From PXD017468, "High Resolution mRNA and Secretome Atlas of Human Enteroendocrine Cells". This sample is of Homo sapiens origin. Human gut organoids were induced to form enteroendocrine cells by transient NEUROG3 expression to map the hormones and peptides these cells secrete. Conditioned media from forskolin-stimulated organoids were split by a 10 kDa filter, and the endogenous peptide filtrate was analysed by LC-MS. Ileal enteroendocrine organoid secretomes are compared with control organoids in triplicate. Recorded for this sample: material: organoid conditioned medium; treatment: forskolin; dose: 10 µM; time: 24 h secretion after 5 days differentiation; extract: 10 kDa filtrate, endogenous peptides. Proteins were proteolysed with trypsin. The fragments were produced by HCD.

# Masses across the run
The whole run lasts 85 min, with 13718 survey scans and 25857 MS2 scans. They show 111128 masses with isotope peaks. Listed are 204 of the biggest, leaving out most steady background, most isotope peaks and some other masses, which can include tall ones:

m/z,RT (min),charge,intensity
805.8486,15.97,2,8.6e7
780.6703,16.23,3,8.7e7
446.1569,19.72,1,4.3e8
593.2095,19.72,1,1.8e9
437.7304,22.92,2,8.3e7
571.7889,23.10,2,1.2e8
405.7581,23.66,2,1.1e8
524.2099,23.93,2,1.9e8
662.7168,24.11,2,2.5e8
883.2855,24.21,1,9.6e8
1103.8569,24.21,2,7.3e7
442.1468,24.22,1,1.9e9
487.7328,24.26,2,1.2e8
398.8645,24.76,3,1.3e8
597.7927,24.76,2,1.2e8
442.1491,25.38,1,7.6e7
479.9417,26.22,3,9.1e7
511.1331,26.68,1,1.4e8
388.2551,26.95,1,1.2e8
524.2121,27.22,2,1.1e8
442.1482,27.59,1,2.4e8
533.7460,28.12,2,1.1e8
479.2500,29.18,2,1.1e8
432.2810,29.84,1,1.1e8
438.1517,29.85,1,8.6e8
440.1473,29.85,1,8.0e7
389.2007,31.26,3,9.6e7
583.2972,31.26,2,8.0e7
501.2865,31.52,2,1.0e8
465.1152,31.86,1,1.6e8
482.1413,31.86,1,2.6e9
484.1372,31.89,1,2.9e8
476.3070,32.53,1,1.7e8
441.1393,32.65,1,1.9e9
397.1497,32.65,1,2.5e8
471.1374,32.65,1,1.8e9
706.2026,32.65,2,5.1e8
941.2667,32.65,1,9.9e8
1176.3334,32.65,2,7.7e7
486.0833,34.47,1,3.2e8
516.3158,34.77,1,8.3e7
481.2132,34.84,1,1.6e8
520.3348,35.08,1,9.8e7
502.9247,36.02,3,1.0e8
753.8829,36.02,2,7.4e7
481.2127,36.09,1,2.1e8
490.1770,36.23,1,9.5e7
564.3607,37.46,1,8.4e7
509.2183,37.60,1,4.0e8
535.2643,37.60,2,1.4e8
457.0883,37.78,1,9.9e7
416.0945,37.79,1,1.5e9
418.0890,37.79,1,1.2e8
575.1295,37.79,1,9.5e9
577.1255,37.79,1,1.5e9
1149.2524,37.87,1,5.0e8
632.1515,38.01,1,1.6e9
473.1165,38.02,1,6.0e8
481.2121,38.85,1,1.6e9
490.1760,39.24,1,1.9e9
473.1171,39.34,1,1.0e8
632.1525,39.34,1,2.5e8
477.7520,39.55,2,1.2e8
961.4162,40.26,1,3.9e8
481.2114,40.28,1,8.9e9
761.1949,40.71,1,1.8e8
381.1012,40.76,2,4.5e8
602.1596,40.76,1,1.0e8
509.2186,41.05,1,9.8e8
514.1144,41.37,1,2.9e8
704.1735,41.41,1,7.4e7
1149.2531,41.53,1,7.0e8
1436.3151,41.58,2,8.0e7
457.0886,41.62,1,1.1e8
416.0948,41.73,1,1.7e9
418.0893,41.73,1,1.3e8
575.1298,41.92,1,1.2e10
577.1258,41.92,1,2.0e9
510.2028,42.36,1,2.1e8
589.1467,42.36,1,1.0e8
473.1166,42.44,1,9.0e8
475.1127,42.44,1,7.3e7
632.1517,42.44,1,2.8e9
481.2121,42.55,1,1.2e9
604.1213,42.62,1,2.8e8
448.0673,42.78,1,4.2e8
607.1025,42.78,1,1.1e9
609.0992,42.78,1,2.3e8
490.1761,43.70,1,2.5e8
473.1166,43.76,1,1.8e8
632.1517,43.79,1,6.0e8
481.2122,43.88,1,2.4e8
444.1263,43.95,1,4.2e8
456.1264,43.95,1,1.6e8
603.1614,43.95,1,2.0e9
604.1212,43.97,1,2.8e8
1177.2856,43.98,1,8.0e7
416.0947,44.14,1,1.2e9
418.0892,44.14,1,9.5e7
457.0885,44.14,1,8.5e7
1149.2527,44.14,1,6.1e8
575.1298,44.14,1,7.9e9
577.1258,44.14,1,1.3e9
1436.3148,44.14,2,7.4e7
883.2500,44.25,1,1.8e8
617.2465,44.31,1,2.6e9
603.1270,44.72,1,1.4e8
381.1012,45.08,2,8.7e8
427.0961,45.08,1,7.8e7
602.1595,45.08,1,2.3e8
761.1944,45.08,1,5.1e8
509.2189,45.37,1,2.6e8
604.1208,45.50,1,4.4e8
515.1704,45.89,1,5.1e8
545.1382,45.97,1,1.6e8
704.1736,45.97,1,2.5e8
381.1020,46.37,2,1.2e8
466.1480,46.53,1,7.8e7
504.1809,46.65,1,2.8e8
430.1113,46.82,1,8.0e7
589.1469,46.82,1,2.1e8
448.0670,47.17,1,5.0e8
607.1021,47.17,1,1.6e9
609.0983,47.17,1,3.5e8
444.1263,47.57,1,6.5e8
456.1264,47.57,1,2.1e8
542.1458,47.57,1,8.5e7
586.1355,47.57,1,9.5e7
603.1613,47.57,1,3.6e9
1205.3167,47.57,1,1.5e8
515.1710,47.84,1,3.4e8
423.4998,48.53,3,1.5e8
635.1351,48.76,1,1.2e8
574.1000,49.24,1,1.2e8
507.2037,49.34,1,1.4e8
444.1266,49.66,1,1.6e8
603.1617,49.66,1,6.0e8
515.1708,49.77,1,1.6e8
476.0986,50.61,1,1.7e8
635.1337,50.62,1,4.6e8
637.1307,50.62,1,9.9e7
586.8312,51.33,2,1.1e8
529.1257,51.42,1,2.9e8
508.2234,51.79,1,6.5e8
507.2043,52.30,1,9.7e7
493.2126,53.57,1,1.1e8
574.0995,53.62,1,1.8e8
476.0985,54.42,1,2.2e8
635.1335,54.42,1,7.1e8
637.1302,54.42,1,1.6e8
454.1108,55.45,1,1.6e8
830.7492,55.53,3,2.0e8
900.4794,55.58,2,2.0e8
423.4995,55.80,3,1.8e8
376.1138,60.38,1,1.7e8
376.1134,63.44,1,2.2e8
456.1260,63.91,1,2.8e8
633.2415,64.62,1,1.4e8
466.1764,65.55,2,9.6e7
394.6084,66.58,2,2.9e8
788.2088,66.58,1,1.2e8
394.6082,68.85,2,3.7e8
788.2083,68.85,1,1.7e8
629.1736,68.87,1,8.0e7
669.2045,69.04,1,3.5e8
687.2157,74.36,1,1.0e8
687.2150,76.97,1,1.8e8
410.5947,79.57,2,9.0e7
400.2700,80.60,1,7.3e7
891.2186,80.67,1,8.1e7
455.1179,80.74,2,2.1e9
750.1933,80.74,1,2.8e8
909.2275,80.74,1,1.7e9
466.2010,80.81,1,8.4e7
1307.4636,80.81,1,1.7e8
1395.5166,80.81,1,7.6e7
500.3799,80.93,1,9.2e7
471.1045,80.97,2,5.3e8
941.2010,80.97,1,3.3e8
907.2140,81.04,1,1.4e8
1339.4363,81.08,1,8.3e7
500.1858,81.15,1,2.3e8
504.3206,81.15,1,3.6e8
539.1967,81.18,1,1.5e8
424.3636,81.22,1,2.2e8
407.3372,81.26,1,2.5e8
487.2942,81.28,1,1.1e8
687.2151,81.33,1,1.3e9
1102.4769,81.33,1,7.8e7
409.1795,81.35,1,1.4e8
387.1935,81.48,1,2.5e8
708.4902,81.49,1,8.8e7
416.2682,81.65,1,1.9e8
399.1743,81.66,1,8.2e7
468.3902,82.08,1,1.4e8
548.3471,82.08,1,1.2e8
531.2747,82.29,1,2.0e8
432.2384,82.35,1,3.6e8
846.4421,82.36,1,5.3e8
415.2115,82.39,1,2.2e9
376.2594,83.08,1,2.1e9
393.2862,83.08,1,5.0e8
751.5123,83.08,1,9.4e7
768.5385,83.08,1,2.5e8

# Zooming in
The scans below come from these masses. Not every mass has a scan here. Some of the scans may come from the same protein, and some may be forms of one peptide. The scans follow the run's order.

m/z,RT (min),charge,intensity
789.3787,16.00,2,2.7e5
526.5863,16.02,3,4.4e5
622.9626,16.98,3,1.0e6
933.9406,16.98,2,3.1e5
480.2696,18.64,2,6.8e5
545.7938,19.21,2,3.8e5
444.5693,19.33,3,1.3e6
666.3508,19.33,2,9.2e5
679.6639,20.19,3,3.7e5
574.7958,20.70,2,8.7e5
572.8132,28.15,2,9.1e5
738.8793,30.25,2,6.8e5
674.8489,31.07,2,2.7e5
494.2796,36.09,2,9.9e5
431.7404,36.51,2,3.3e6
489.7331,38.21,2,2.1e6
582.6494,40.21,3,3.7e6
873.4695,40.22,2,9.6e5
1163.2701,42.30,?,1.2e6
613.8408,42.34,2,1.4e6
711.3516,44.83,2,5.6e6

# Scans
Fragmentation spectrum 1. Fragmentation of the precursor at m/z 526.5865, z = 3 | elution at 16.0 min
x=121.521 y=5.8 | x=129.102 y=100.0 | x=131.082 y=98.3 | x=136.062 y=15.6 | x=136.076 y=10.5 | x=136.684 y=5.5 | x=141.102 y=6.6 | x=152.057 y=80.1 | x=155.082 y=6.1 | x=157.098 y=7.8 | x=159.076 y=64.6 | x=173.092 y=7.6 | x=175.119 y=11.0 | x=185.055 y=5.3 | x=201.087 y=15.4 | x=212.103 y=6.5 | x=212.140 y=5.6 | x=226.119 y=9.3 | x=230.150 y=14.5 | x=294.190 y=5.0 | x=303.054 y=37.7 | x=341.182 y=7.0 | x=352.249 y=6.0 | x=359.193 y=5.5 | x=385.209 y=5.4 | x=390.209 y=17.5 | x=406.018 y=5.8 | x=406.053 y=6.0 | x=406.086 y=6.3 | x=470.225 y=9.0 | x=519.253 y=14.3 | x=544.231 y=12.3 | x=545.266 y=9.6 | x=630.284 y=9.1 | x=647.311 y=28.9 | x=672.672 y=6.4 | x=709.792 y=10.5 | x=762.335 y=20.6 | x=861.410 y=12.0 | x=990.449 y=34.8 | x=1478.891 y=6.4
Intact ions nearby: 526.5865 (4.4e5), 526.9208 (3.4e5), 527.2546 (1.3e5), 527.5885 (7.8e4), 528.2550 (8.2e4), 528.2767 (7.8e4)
Peaks accounted for: {"a2": 131.082, "b2": 159.076, "AE-CO internal": 173.092, "y1": 175.119, "AE internal": 201.087, "b3-H2O": 212.103, "TK-H2O internal": 212.140, "TK internal": 230.150, "ETK-H2O internal": 341.182, "ETK internal": 359.193, "y3": 390.209, "y4": 519.253, "y5-NH3": 630.284, "y5": 647.311, "y6": 762.335, "y7": 861.410, "y8": 990.449}
Best hit: SAAETKEVDQESQR
P(correct): 99%
From: Beta-1,3-galactosyltransferase 5 (B3GALT5, Q9Y2C3)

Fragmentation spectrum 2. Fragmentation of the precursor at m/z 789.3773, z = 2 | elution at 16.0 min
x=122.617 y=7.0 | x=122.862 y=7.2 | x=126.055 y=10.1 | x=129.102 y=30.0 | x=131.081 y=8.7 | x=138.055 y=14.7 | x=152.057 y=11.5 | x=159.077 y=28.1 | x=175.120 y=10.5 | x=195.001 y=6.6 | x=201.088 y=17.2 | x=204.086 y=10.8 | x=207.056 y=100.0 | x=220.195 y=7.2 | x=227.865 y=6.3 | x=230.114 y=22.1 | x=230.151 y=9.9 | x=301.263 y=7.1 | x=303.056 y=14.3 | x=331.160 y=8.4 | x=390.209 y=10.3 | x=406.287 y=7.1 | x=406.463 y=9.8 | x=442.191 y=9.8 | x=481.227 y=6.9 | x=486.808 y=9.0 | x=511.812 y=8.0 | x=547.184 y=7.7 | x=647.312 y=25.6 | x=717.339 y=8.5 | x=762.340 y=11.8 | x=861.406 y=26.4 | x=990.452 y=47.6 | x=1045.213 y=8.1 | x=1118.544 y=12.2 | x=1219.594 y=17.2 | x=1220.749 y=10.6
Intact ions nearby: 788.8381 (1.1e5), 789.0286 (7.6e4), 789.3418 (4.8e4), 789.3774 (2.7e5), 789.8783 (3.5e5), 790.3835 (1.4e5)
The same neutral mass as scan 1, at another charge and at about the same time. Recurring here: that scan's b2, y1, y3, y5, y6, y7 and y8.
Peaks accounted for: {"a2": 131.081, "b2": 159.077, "y1": 175.120, "AE internal": 201.088, "b3": 230.114, "TK internal": 230.151, "y3": 390.209, "b5-H2O": 442.191, "y5": 647.312, "b7": 717.339, "y6": 762.340, "y7": 861.406, "y8": 990.452, "y9": 1118.544, "y10": 1219.594}
Best hit: SAAETKEVDQESQR
P(correct): 99%
From: Beta-1,3-galactosyltransferase 5 (B3GALT5, Q9Y2C3)

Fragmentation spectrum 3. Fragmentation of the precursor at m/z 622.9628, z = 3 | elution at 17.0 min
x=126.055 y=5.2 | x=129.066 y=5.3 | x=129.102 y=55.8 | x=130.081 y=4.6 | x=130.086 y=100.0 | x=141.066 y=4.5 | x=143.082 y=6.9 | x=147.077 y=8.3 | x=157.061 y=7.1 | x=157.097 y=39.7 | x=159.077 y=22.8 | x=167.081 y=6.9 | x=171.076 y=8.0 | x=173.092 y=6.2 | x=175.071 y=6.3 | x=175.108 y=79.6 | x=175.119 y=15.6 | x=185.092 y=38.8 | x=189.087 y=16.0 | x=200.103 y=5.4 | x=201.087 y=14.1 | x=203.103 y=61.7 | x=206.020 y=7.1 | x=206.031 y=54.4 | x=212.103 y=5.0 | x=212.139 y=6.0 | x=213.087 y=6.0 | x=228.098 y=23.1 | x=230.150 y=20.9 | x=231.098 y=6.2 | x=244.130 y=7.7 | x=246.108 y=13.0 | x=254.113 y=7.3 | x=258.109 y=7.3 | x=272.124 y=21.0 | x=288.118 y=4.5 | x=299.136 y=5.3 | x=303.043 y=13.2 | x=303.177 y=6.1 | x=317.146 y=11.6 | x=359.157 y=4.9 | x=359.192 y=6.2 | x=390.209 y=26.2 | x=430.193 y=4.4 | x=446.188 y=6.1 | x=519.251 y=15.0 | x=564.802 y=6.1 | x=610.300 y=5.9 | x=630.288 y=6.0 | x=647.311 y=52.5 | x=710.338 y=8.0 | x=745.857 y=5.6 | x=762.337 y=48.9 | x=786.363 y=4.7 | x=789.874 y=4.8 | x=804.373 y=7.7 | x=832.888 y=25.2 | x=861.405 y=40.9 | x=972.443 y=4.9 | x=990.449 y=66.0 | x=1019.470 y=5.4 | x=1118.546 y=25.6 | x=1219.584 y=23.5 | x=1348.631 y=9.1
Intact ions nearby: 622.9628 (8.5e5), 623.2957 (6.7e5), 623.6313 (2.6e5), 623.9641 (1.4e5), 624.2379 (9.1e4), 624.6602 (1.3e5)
Compared with scan 2, the neutral mass is about 289.13 Da heavier. Recurring here: that scan's y1, y3, y5, y6, y7, y8, y9 and y10.
Peaks accounted for: {"SA-H2O internal": 141.066, "AA internal": 143.082, "SS-CO internal": 147.077, "SS-H2O internal": 157.061, "SA internal": 159.077, "TS-H2O internal": 171.076, "AE-CO internal": 173.092, "SS internal": 175.071, "a2": 175.108, "y1": 175.119, "b2-H2O": 185.092, "TS internal": 189.087, "AE internal": 201.087, "b2": 203.103, "TK-H2O internal": 212.139, "ET-H2O internal": 213.087, "SSA-H2O internal": 228.098, "TK internal": 230.150, "ET internal": 231.098, "SSA internal": 246.108, "QE internal": 258.109, "b3-H2O": 272.124, "y2": 303.177, "SSAA internal": 317.146, "b4-H2O": 359.157, "ETK internal": 359.192, "y3": 390.209, "b5-H2O": 430.193, "y10 2+": 610.300, "y5-NH3": 630.288, "y5": 647.311, "y12 2+": 710.338, "y13 2+": 745.857, "y6": 762.337, "y15 2+": 832.888, "y7": 861.405, "y8-H2O": 972.443, "y8": 990.449, "y9": 1118.546, "y10": 1219.584, "b13": 1348.631}
Best hit: TTSSAAETKEVDQESQR
P(correct): 99%
From: Beta-1,3-galactosyltransferase 5 (B3GALT5, Q9Y2C3)

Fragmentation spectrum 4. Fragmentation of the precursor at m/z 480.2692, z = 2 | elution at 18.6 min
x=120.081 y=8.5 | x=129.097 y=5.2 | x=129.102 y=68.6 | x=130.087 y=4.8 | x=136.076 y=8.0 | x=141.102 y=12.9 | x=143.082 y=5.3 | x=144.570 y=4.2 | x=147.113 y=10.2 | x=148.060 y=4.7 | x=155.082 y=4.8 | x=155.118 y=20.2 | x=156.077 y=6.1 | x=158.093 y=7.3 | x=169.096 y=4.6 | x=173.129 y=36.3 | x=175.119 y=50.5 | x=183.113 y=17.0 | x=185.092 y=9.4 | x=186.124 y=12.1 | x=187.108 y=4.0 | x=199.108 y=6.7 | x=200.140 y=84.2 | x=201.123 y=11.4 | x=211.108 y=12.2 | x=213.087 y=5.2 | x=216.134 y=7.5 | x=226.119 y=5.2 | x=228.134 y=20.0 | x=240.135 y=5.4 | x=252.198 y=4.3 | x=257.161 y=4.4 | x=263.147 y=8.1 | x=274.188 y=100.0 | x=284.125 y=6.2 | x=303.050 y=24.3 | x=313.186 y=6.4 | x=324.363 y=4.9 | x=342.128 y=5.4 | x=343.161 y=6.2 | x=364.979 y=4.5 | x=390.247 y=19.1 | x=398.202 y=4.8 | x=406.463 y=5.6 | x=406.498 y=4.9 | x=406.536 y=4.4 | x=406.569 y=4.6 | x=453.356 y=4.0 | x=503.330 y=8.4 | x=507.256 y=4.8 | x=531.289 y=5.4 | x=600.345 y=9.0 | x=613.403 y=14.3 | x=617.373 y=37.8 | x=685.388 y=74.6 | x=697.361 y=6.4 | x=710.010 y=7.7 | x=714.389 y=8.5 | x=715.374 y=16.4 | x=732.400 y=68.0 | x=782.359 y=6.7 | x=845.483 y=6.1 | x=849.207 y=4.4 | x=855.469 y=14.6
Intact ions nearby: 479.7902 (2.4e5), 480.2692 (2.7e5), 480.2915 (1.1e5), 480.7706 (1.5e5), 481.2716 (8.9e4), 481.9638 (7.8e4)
Peaks accounted for: {"y1-NH3": 158.093, "y1": 175.119, "a2": 200.140, "b2-NH3": 211.108, "b2": 228.134, "b3": 343.161, "y3": 390.247, "y4": 503.330, "y5-NH3": 600.345, "y5": 617.373, "y6-H2O": 714.389, "y6-NH3": 715.374, "y6": 732.400, "y7": 845.483}
Best hit: NLDNISKR
P(correct): 99%
From: Semaphorin-3B (SEMA3B, Q13214)

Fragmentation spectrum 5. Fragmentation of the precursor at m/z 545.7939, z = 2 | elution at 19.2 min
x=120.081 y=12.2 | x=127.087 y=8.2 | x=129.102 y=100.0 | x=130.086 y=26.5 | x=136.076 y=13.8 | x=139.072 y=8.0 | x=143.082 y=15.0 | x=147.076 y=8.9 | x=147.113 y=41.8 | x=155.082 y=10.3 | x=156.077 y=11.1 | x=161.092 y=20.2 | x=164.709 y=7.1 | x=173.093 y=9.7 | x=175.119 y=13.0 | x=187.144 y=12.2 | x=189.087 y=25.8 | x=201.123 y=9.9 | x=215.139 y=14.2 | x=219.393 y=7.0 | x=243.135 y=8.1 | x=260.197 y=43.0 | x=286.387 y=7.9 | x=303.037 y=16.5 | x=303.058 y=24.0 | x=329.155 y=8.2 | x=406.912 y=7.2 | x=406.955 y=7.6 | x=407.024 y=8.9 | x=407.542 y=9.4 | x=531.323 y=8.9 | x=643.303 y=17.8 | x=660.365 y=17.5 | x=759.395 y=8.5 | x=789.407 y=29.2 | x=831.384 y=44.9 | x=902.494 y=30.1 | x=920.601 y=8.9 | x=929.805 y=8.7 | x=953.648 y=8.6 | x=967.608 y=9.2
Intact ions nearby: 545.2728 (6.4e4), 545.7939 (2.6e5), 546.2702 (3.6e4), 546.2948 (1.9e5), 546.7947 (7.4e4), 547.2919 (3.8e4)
Peaks accounted for: {"y1-H2O": 129.102, "y1-NH3": 130.086, "y1": 147.113, "a2": 161.092, "TL-CO internal": 187.144, "b2": 189.087, "TL internal": 215.139, "LE internal": 243.135, "y2": 260.197, "y4": 531.323, "y5": 660.365, "y6": 789.407, "b7": 831.384, "y7": 902.494}
Best hit: STLEERDIK
P(correct): 99%
From: Keratin, type I cytoskeletal 20 (KRT20, P35900) (or a close relative)

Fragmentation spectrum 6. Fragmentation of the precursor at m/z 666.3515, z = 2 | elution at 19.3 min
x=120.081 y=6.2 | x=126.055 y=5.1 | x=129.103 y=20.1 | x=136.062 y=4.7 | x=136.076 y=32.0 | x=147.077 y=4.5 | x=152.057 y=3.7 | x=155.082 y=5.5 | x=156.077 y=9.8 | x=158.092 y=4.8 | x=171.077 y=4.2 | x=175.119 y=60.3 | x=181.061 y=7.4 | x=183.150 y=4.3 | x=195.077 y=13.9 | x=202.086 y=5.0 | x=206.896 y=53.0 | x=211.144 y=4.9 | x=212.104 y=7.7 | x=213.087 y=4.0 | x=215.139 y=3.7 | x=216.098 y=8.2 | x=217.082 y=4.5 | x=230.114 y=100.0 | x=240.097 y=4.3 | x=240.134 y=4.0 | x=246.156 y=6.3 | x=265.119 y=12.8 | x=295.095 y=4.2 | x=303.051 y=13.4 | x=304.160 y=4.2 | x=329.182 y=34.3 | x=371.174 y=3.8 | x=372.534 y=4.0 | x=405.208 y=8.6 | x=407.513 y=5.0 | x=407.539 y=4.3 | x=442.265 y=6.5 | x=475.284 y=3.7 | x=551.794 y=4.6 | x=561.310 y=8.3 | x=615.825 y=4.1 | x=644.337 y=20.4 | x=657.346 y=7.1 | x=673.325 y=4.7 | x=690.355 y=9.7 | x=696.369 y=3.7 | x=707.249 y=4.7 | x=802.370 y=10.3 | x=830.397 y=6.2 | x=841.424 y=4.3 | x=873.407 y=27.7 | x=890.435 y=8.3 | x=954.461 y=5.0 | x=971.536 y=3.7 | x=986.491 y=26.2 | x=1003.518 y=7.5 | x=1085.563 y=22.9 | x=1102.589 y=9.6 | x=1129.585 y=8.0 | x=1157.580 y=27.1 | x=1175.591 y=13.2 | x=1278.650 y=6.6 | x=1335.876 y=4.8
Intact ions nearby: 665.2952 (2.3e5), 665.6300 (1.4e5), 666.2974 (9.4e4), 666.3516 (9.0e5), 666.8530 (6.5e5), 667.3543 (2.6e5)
Peaks accounted for: {"y1-NH3": 158.092, "y1": 175.119, "b2-H2O": 212.104, "b2-NH3": 213.087, "b2": 230.114, "y2": 304.160, "b3": 329.182, "y3": 405.208, "b4": 442.265, "y9 2+": 551.794, "y4": 561.310, "y10 2+": 615.825, "prec-H2O 2+": 657.346, "y5-NH3": 673.325, "y5": 690.355, "y6-NH3": 802.370, "y7-NH3": 873.407, "y7": 890.435, "y8-NH3": 986.491, "y8": 1003.518, "y9-NH3": 1085.563, "y9": 1102.589, "a10": 1129.585, "b10": 1157.580}
Best hit: TQVLAEERTER
P(correct): 99%
From: Semaphorin-3B (SEMA3B, Q13214)

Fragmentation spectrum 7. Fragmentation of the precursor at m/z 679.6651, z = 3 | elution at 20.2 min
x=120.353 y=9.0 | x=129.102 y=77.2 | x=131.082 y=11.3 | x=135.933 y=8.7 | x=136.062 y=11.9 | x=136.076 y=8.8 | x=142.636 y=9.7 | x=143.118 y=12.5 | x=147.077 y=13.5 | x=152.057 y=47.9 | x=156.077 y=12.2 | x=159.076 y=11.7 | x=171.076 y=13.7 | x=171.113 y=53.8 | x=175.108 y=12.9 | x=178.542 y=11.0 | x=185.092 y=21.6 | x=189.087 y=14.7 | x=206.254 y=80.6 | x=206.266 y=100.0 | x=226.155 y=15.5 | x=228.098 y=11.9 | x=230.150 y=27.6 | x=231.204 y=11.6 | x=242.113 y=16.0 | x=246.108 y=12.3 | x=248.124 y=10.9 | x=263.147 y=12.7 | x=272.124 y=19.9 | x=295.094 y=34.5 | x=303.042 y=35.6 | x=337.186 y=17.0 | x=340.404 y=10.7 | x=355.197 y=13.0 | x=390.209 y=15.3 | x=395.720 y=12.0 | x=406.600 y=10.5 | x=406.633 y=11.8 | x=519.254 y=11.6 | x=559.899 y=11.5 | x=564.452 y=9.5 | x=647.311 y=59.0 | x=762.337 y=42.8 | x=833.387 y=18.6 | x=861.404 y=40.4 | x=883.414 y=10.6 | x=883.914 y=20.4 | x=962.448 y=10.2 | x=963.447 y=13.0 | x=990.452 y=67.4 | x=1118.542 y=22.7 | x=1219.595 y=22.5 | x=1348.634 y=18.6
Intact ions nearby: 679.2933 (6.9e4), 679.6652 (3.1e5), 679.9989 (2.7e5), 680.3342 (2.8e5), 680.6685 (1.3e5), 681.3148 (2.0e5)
Relative to scan 3, this peptide measures about 170.11 Da heavier. Recurring here: scan 3's y3, y5, y6, y7, y8, y9 and y10.
Peaks accounted for: {"a2": 143.118, "b2": 171.113, "SSA-H2O internal": 228.098, "SSA internal": 246.108, "AAE internal": 272.124, "b4-H2O": 355.197, "y3": 390.209, "y4": 519.254, "y5": 647.311, "y6": 762.337, "y7": 861.404, "y16 2+": 883.414, "y16 2+ M+1": 883.914, "y18 2+": 962.448, "y8": 990.452, "y9": 1118.542, "y10": 1219.595, "y11": 1348.634}
Best hit: LGTTSSAAETKEVDQESQR
P(correct): 99%
From: Beta-1,3-galactosyltransferase 5 (B3GALT5, Q9Y2C3)

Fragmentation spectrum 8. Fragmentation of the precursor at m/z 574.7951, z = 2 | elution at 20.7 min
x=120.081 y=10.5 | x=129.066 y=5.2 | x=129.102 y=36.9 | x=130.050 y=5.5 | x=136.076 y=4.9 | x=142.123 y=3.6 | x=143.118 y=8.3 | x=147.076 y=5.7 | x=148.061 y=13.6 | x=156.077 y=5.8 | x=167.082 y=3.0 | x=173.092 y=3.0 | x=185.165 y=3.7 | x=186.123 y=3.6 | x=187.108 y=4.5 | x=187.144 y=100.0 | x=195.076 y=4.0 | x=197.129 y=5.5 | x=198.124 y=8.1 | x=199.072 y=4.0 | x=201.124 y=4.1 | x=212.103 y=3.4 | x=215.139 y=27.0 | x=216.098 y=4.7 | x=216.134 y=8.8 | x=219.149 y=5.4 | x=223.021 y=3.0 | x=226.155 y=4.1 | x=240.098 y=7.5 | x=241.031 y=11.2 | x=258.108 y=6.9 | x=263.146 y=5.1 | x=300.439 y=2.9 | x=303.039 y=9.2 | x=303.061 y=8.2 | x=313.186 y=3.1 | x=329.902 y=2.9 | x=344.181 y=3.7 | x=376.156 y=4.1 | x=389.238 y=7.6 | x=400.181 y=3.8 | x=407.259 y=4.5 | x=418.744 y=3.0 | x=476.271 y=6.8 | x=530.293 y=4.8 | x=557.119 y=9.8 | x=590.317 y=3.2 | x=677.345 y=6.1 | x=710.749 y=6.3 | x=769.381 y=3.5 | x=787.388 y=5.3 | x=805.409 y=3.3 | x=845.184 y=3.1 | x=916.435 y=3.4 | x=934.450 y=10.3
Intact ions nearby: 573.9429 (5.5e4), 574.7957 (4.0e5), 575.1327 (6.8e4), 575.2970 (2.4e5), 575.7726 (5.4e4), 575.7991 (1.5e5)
Peaks accounted for: {"y1-H2O": 130.050, "y1": 148.061, "a2": 187.144, "b2-H2O": 197.129, "SK-H2O internal": 198.124, "b2": 215.139, "QS internal": 216.098, "SK internal": 216.134, "EQ-H2O internal": 240.098, "EQ internal": 258.108, "b3": 344.181, "y3": 389.238, "y4": 476.271, "y5": 590.317, "y6": 677.345, "y7-H2O": 787.388, "y7": 805.409, "y8-H2O": 916.435, "y8": 934.450}
Best hit: TLEQSNSKLE
P(correct): 99%
From: Keratin, type I cytoskeletal 20 (KRT20, P35900) (or a close relative)

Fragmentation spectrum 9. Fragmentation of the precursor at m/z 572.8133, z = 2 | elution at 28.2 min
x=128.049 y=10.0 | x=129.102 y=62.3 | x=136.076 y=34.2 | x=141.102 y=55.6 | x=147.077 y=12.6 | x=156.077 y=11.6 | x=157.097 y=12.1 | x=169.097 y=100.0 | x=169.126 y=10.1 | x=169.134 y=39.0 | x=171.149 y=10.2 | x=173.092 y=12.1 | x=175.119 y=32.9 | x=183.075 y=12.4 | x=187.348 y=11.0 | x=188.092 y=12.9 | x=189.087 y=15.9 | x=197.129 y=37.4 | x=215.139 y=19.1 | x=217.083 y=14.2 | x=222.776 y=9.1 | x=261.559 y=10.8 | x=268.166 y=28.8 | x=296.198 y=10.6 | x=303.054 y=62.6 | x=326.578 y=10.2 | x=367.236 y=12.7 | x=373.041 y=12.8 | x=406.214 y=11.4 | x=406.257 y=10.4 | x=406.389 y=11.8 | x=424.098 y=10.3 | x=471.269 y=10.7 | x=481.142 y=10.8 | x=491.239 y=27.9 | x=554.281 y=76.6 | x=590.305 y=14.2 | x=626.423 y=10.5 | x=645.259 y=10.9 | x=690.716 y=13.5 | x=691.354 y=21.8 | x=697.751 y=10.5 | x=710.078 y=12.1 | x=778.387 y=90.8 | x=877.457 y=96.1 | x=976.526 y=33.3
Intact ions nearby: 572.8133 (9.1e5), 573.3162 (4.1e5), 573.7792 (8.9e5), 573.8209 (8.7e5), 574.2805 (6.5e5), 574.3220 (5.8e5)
Peaks accounted for: {"VG-CO internal": 129.102, "a2": 141.102, "VG internal": 157.097, "b2": 169.097, "PV-CO internal": 169.134, "y1": 175.119, "ST internal": 189.087, "PV internal": 197.129, "b3": 268.166, "PVV internal": 296.198, "b4": 367.236, "y4": 491.239, "y5": 590.305, "y6": 691.354, "y7": 778.387, "y8": 877.457, "y9": 976.526}
Best hit: APVVSTVGMQR
P(correct): 99%
From: Keratin, type I cytoskeletal 20 (KRT20, P35900) (or a close relative)

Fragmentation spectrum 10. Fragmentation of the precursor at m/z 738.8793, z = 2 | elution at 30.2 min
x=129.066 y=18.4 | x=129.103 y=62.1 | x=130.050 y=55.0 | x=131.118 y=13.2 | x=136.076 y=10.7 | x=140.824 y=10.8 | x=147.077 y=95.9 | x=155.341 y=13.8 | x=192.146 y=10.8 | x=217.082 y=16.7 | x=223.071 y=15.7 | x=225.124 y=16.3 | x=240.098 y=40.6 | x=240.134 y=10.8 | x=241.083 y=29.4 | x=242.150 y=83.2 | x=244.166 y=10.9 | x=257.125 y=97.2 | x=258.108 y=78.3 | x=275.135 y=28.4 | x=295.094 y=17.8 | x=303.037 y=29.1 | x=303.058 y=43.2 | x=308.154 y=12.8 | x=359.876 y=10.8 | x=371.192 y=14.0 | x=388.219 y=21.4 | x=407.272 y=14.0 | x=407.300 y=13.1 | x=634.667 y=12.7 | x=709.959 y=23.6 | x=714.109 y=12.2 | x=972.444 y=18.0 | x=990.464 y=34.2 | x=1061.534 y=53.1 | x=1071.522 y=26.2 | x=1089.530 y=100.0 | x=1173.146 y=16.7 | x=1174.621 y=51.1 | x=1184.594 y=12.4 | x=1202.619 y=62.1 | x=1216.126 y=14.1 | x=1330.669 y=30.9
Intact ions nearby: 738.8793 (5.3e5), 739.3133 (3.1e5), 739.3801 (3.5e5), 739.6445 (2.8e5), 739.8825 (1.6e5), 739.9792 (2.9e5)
Peaks accounted for: {"y1-H2O": 129.066, "y1-NH3": 130.050, "y1": 147.077, "b2-H2O": 240.098, "b2-NH3": 241.083, "LQ internal": 242.150, "y2-H2O": 257.125, "b2": 258.108, "y2": 275.135, "y3-NH3": 371.192, "y3": 388.219, "b8": 990.464, "a9": 1061.534, "b9-H2O": 1071.522, "b9": 1089.530, "a10": 1174.621, "b10": 1202.619, "b11": 1330.669}
Best hit: EQFERQTAVLQQ
P(correct): 90%
From: Keratin, type I cytoskeletal 20 (KRT20, P35900) (or a close relative)

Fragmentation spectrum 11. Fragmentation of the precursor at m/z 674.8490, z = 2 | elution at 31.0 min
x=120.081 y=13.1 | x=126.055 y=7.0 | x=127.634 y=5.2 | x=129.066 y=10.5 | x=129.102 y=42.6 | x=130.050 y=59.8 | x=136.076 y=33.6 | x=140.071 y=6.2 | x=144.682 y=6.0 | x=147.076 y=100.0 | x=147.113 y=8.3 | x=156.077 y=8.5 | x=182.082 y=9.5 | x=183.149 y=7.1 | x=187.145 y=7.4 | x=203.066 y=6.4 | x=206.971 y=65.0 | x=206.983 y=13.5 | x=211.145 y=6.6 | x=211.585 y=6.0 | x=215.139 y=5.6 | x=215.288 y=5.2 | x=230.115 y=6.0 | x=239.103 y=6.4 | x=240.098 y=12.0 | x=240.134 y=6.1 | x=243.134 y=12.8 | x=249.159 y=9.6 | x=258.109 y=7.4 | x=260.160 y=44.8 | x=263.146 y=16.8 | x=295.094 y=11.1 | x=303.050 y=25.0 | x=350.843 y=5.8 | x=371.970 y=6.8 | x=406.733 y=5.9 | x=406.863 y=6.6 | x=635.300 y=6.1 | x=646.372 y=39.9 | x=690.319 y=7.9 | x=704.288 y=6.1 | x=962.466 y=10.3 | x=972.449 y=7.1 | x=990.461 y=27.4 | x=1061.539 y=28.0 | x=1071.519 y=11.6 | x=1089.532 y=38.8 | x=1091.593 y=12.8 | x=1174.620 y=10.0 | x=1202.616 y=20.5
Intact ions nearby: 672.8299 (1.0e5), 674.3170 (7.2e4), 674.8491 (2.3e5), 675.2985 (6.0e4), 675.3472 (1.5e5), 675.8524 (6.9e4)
Against scan 10, the neutral mass is about 128.06 Da lighter. The peaks in common include that scan's b2, b8, b9, b10 and y1. Shifted by that mass: scan 10's y3 to 260.160 (y2 here).
Peaks accounted for: {"imm F": 120.081, "y1-H2O": 129.066, "y1-NH3": 130.050, "y1": 147.076, "a2": 230.115, "b2-H2O": 240.098, "y2-NH3": 243.134, "b2": 258.109, "y2": 260.160, "b5": 690.319, "a8": 962.466, "b8-H2O": 972.449, "b8": 990.461, "a9": 1061.539, "b9-H2O": 1071.519, "b9": 1089.532, "y9": 1091.593, "a10": 1174.620, "b10": 1202.616}
Best hit: EQFERQTAVLQ
P(correct): 99%
From: Keratin, type I cytoskeletal 20 (KRT20, P35900) (or a close relative)

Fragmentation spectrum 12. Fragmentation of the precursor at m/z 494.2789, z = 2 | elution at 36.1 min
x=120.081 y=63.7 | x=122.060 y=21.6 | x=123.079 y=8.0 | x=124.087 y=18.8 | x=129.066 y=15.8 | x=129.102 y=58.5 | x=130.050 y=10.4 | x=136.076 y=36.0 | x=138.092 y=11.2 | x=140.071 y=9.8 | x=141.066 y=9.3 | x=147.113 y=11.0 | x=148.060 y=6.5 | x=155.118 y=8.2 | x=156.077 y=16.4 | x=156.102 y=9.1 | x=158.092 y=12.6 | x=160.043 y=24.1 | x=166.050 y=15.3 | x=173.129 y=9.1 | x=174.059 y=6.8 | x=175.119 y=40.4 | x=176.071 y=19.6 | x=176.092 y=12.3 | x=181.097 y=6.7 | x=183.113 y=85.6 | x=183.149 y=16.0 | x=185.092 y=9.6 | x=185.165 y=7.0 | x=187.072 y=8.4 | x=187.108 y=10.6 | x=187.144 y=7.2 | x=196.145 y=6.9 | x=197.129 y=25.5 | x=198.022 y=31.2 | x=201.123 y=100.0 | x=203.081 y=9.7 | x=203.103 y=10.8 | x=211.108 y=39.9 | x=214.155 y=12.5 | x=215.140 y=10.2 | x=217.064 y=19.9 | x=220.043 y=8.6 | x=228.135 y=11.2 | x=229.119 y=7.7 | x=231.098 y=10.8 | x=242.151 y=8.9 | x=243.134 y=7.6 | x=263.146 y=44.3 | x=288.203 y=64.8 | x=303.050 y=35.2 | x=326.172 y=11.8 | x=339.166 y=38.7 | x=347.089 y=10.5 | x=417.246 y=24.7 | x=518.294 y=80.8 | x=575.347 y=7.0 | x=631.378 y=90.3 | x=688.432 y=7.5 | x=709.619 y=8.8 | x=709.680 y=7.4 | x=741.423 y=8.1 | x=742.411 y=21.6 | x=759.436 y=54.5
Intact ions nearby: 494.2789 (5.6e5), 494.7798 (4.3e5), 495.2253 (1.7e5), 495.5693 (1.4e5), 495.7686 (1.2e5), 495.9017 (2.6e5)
Peaks accounted for: {"y1-NH3": 158.092, "y1": 175.119, "LT-CO internal": 187.144, "LT-H2O internal": 197.129, "a2": 201.123, "TE-CO internal": 203.103, "b2-H2O": 211.108, "QL-CO internal": 214.155, "LT internal": 215.140, "VQ internal": 228.135, "b2": 229.119, "TE internal": 231.098, "QL internal": 242.151, "EL internal": 243.134, "y2": 288.203, "b3-H2O": 339.166, "y3": 417.246, "y4": 518.294, "y5": 631.378, "y6-H2O": 741.423, "y6-NH3": 742.411, "y6": 759.436}
Best hit: EVQLTELR
P(correct): 99%
From: Keratin, type I cytoskeletal 20 (KRT20, P35900) (or a close relative)

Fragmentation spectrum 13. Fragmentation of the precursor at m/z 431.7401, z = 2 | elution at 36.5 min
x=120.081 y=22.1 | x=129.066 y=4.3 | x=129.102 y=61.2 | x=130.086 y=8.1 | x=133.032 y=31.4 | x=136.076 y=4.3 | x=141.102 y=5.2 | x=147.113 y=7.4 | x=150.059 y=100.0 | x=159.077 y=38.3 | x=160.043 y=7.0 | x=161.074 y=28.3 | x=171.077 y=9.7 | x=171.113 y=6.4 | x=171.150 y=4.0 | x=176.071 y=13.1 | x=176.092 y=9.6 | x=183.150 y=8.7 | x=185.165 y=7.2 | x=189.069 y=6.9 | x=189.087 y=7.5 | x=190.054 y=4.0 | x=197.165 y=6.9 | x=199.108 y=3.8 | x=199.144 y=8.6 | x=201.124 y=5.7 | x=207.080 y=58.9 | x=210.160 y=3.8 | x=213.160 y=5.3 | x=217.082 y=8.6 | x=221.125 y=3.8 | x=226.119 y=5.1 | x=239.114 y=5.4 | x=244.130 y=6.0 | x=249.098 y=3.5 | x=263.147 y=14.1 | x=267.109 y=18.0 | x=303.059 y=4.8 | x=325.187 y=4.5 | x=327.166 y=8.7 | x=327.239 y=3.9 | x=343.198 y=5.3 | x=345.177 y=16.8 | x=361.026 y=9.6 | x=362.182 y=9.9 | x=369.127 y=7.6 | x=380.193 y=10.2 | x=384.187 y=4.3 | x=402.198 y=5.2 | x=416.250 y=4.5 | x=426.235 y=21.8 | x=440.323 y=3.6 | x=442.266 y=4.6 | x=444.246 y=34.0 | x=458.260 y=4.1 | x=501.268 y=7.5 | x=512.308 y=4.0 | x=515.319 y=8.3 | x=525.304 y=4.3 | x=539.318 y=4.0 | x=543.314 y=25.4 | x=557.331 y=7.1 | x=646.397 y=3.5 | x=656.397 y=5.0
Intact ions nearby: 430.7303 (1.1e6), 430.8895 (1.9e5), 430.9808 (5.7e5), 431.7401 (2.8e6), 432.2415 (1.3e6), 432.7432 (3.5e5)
Peaks accounted for: -
Best hit: no reliable match

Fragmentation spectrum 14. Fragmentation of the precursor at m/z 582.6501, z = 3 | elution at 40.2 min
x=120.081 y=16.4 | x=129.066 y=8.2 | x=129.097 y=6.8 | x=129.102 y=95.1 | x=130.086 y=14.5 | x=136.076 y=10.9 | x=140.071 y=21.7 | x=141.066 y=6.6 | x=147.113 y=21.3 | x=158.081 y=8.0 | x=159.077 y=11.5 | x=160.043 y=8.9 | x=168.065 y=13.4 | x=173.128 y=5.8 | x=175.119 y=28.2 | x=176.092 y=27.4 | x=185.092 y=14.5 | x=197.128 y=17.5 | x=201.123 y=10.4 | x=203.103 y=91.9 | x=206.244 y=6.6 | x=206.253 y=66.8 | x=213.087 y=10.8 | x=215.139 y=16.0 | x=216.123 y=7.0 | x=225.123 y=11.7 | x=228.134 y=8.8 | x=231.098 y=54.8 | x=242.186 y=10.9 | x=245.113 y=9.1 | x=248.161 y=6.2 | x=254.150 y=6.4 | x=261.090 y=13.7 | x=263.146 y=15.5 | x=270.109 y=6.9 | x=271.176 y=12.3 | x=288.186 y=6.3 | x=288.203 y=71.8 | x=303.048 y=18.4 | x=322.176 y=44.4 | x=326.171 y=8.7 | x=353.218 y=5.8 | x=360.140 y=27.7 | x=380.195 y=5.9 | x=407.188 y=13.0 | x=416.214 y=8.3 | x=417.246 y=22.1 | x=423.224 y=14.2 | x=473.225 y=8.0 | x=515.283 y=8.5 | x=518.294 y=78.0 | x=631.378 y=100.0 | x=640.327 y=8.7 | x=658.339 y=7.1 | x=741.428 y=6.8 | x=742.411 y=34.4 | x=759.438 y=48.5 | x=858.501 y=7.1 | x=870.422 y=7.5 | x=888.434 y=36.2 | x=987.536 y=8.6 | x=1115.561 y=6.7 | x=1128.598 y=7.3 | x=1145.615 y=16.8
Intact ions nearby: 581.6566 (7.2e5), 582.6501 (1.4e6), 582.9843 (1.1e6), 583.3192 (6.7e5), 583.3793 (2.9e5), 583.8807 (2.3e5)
Compared with scan 12, the neutral mass is about 758.39 Da heavier. The peaks in common include that scan's y1, y2, y3, y4, y5 and y6.
Peaks accounted for: {"GT-H2O internal": 141.066, "GT internal": 159.077, "y1": 175.119, "LT-H2O internal": 197.128, "a2": 203.103, "b2-H2O": 213.087, "LT internal": 215.139, "VQ internal": 228.134, "b2": 231.098, "LK internal": 242.186, "y2-NH3": 271.176, "y2": 288.203, "b3": 360.140, "b7 2+": 380.195, "KGTE internal": 416.214, "y3": 417.246, "b4": 473.225, "y4": 518.294, "y5": 631.378, "b6-H2O": 640.327, "b6": 658.339, "y6-H2O": 741.428, "y6-NH3": 742.411, "y6": 759.438, "y7": 858.501, "b8-H2O": 870.422, "b8": 888.434, "b10": 1115.561, "y10-NH3": 1128.598, "y10": 1145.615}
Best hit: TEELKGTEVQLTELR
P(correct): 99%
From: Keratin, type I cytoskeletal 20 (KRT20, P35900) (or a close relative)

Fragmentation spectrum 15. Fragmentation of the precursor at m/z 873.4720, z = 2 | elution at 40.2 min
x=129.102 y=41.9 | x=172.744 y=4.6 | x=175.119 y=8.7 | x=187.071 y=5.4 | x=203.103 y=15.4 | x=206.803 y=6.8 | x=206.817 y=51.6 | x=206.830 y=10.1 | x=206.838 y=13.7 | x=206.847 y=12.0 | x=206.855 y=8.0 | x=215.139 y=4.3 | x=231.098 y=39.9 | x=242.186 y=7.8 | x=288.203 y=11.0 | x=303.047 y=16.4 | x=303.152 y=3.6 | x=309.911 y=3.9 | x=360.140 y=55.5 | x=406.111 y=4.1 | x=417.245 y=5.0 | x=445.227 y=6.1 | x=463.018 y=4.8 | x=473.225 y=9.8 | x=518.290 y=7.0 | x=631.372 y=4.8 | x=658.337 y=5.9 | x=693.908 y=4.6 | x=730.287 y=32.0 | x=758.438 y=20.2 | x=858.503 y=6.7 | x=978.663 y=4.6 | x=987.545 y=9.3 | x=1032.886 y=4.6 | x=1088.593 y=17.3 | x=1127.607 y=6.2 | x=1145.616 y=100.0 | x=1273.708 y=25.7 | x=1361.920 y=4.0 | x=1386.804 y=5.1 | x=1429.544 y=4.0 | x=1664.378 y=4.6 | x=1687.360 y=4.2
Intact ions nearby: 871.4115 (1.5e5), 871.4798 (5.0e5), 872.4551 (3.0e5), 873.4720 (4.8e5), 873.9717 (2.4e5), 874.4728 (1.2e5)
The same neutral mass as scan 14, in a different charge state and at about the same time. Recurring here: that scan's b6, y1, y2, y3, y4, y5, y7 and y10.
Peaks accounted for: {"y1": 175.119, "a2": 203.103, "LT internal": 215.139, "b2": 231.098, "LK internal": 242.186, "y2": 288.203, "b3": 360.140, "y3": 417.245, "a4": 445.227, "b4": 473.225, "y4": 518.290, "y5": 631.372, "b6": 658.337, "y12 2+": 693.908, "y7": 858.503, "y8": 987.545, "y9": 1088.593, "y10-H2O": 1127.607, "y10": 1145.616, "y11": 1273.708, "y12": 1386.804}
Best hit: TEELKGTEVQLTELR
P(correct): 99%
From: Keratin, type I cytoskeletal 20 (KRT20, P35900) (or a close relative)

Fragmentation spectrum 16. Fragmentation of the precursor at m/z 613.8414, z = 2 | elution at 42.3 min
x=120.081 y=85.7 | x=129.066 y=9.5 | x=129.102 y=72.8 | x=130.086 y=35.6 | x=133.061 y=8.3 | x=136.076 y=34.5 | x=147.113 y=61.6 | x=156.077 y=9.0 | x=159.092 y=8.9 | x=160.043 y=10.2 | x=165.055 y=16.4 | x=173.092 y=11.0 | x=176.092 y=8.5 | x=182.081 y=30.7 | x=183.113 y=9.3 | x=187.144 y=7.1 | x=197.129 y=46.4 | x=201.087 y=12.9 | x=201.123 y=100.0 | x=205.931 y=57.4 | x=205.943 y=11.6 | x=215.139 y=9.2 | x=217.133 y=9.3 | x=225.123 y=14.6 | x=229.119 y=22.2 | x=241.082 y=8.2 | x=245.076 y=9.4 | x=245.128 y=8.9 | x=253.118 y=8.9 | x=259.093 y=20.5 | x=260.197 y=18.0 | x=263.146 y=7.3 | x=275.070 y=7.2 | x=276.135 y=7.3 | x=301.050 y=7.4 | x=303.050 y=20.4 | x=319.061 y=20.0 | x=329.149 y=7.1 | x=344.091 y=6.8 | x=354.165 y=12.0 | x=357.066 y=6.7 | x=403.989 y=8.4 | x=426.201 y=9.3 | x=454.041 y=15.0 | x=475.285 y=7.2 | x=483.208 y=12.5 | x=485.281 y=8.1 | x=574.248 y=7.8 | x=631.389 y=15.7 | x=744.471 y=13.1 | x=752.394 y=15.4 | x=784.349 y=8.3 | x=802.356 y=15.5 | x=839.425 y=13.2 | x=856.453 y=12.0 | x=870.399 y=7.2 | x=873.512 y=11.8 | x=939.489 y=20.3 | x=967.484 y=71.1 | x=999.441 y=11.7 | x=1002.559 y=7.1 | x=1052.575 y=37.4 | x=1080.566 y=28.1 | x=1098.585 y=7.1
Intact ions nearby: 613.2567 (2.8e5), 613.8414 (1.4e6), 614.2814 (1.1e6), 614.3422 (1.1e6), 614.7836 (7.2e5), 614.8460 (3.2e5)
Peaks accounted for: {"y1-H2O": 129.102, "y1-NH3": 130.086, "y1": 147.113, "a2": 197.129, "b2": 225.123, "y2": 260.197, "b3": 354.165, "y4": 475.285, "b4": 483.208, "LRSQ internal": 485.281, "y5": 631.389, "y6": 744.471, "b6": 752.394, "b7": 839.425, "y7": 873.512, "a8": 939.489, "b8": 967.484, "y8": 1002.559, "a9": 1052.575, "b9": 1080.566}
Best hit: (pyro)-QIEELRSQIK
P(correct): 99%
From: Keratin, type I cytoskeletal 20 (KRT20, P35900) (or a close relative)

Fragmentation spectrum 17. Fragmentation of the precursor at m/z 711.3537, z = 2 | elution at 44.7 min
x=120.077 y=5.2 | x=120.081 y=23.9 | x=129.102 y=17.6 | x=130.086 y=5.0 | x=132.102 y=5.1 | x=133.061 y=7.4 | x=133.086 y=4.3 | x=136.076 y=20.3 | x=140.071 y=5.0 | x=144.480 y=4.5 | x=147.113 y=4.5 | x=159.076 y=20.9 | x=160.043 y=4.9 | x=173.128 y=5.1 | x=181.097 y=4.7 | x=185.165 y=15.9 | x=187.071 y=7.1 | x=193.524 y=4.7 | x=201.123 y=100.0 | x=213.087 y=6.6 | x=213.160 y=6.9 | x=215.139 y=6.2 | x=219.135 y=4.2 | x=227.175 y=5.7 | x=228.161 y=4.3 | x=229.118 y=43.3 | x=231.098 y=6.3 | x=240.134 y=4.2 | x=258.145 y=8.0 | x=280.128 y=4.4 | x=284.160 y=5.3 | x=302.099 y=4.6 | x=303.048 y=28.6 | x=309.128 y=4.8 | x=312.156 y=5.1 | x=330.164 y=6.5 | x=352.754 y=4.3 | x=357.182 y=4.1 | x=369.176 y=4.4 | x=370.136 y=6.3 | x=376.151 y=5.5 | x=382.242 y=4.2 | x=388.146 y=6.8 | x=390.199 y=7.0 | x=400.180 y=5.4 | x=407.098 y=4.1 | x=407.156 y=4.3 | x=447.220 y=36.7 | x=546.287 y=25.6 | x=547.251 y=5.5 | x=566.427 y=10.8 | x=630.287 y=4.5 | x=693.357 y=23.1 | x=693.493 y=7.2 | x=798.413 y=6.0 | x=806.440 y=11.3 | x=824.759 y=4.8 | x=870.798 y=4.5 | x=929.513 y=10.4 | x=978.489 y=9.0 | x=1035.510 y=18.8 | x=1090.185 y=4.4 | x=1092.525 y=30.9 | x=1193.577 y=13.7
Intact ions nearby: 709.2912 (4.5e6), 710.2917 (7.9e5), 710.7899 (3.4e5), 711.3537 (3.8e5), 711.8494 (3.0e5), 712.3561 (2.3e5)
Peaks accounted for: {"imm F": 120.081, "y1-H2O": 129.102, "y1-NH3": 130.086, "y1": 147.113, "TG internal": 159.076, "a2": 201.123, "LT internal": 215.139, "b2": 229.118, "y2-H2O": 258.145, "b3-H2O": 312.156, "b3": 330.164, "b4-H2O": 369.176, "y3": 390.199, "VGNE internal": 400.180, "y4": 447.220, "y5": 546.287, "y6": 693.357, "y7": 806.440, "y9": 978.489, "y10": 1035.510, "y11": 1092.525, "y12": 1193.577}
Best hit: DLTGGGDLFVGNEK
P(correct): 99%
From: Keratin, type I cytoskeletal 20 (KRT20, P35900) (or a close relative)

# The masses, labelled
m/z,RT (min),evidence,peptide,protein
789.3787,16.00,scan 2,SAAETKEVDQESQR,B3GALT5
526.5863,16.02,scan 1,SAAETKEVDQESQR,B3GALT5
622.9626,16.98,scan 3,TTSSAAETKEVDQESQR,B3GALT5
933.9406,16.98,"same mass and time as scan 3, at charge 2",TTSSAAETKEVDQESQR,B3GALT5
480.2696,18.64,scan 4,NLDNISKR,SEMA3B
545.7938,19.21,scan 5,STLEERDIK,KRT20 (or a close relative)
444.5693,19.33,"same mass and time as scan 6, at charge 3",TQVLAEERTER,SEMA3B
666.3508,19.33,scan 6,TQVLAEERTER,SEMA3B
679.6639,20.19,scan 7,LGTTSSAAETKEVDQESQR,B3GALT5
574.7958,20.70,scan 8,TLEQSNSKLE,KRT20 (or a close relative)
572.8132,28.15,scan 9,APVVSTVGMQR,KRT20 (or a close relative)
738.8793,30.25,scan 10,EQFERQTAVLQQ,KRT20 (or a close relative)
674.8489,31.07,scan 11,EQFERQTAVLQ,KRT20 (or a close relative)
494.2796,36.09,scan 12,EVQLTELR,KRT20 (or a close relative)
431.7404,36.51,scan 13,not assigned,-
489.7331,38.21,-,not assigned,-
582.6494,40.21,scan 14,TEELKGTEVQLTELR,KRT20 (or a close relative)
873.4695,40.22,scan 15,TEELKGTEVQLTELR,KRT20 (or a close relative)
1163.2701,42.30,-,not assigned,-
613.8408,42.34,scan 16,(pyro)-QIEELRSQIK,KRT20 (or a close relative)
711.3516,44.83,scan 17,DLTGGGDLFVGNEK,KRT20 (or a close relative)

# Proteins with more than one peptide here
- Scans 1, 2, 3 and 7: 3 peptides of Beta-1,3-galactosyltransferase 5 (B3GALT5, Q9Y2C3). These scans cover residues 97-115 of its 310 residues.
- Scans 4 and 6: 2 peptides of Semaphorin-3B (SEMA3B, Q13214). These scans cover residues 79-86 and 614-624 of its 749 residues.
- Scans 5, 8, 9, 10, 11, 12, 14, 15, 16 and 17: 9 peptides of Keratin, type I cytoskeletal 20 (KRT20, P35900). These scans cover residues 18-28, 58-71, 90-99, 123-132, 259-270, 276-290 and 387-395 of its 424 residues.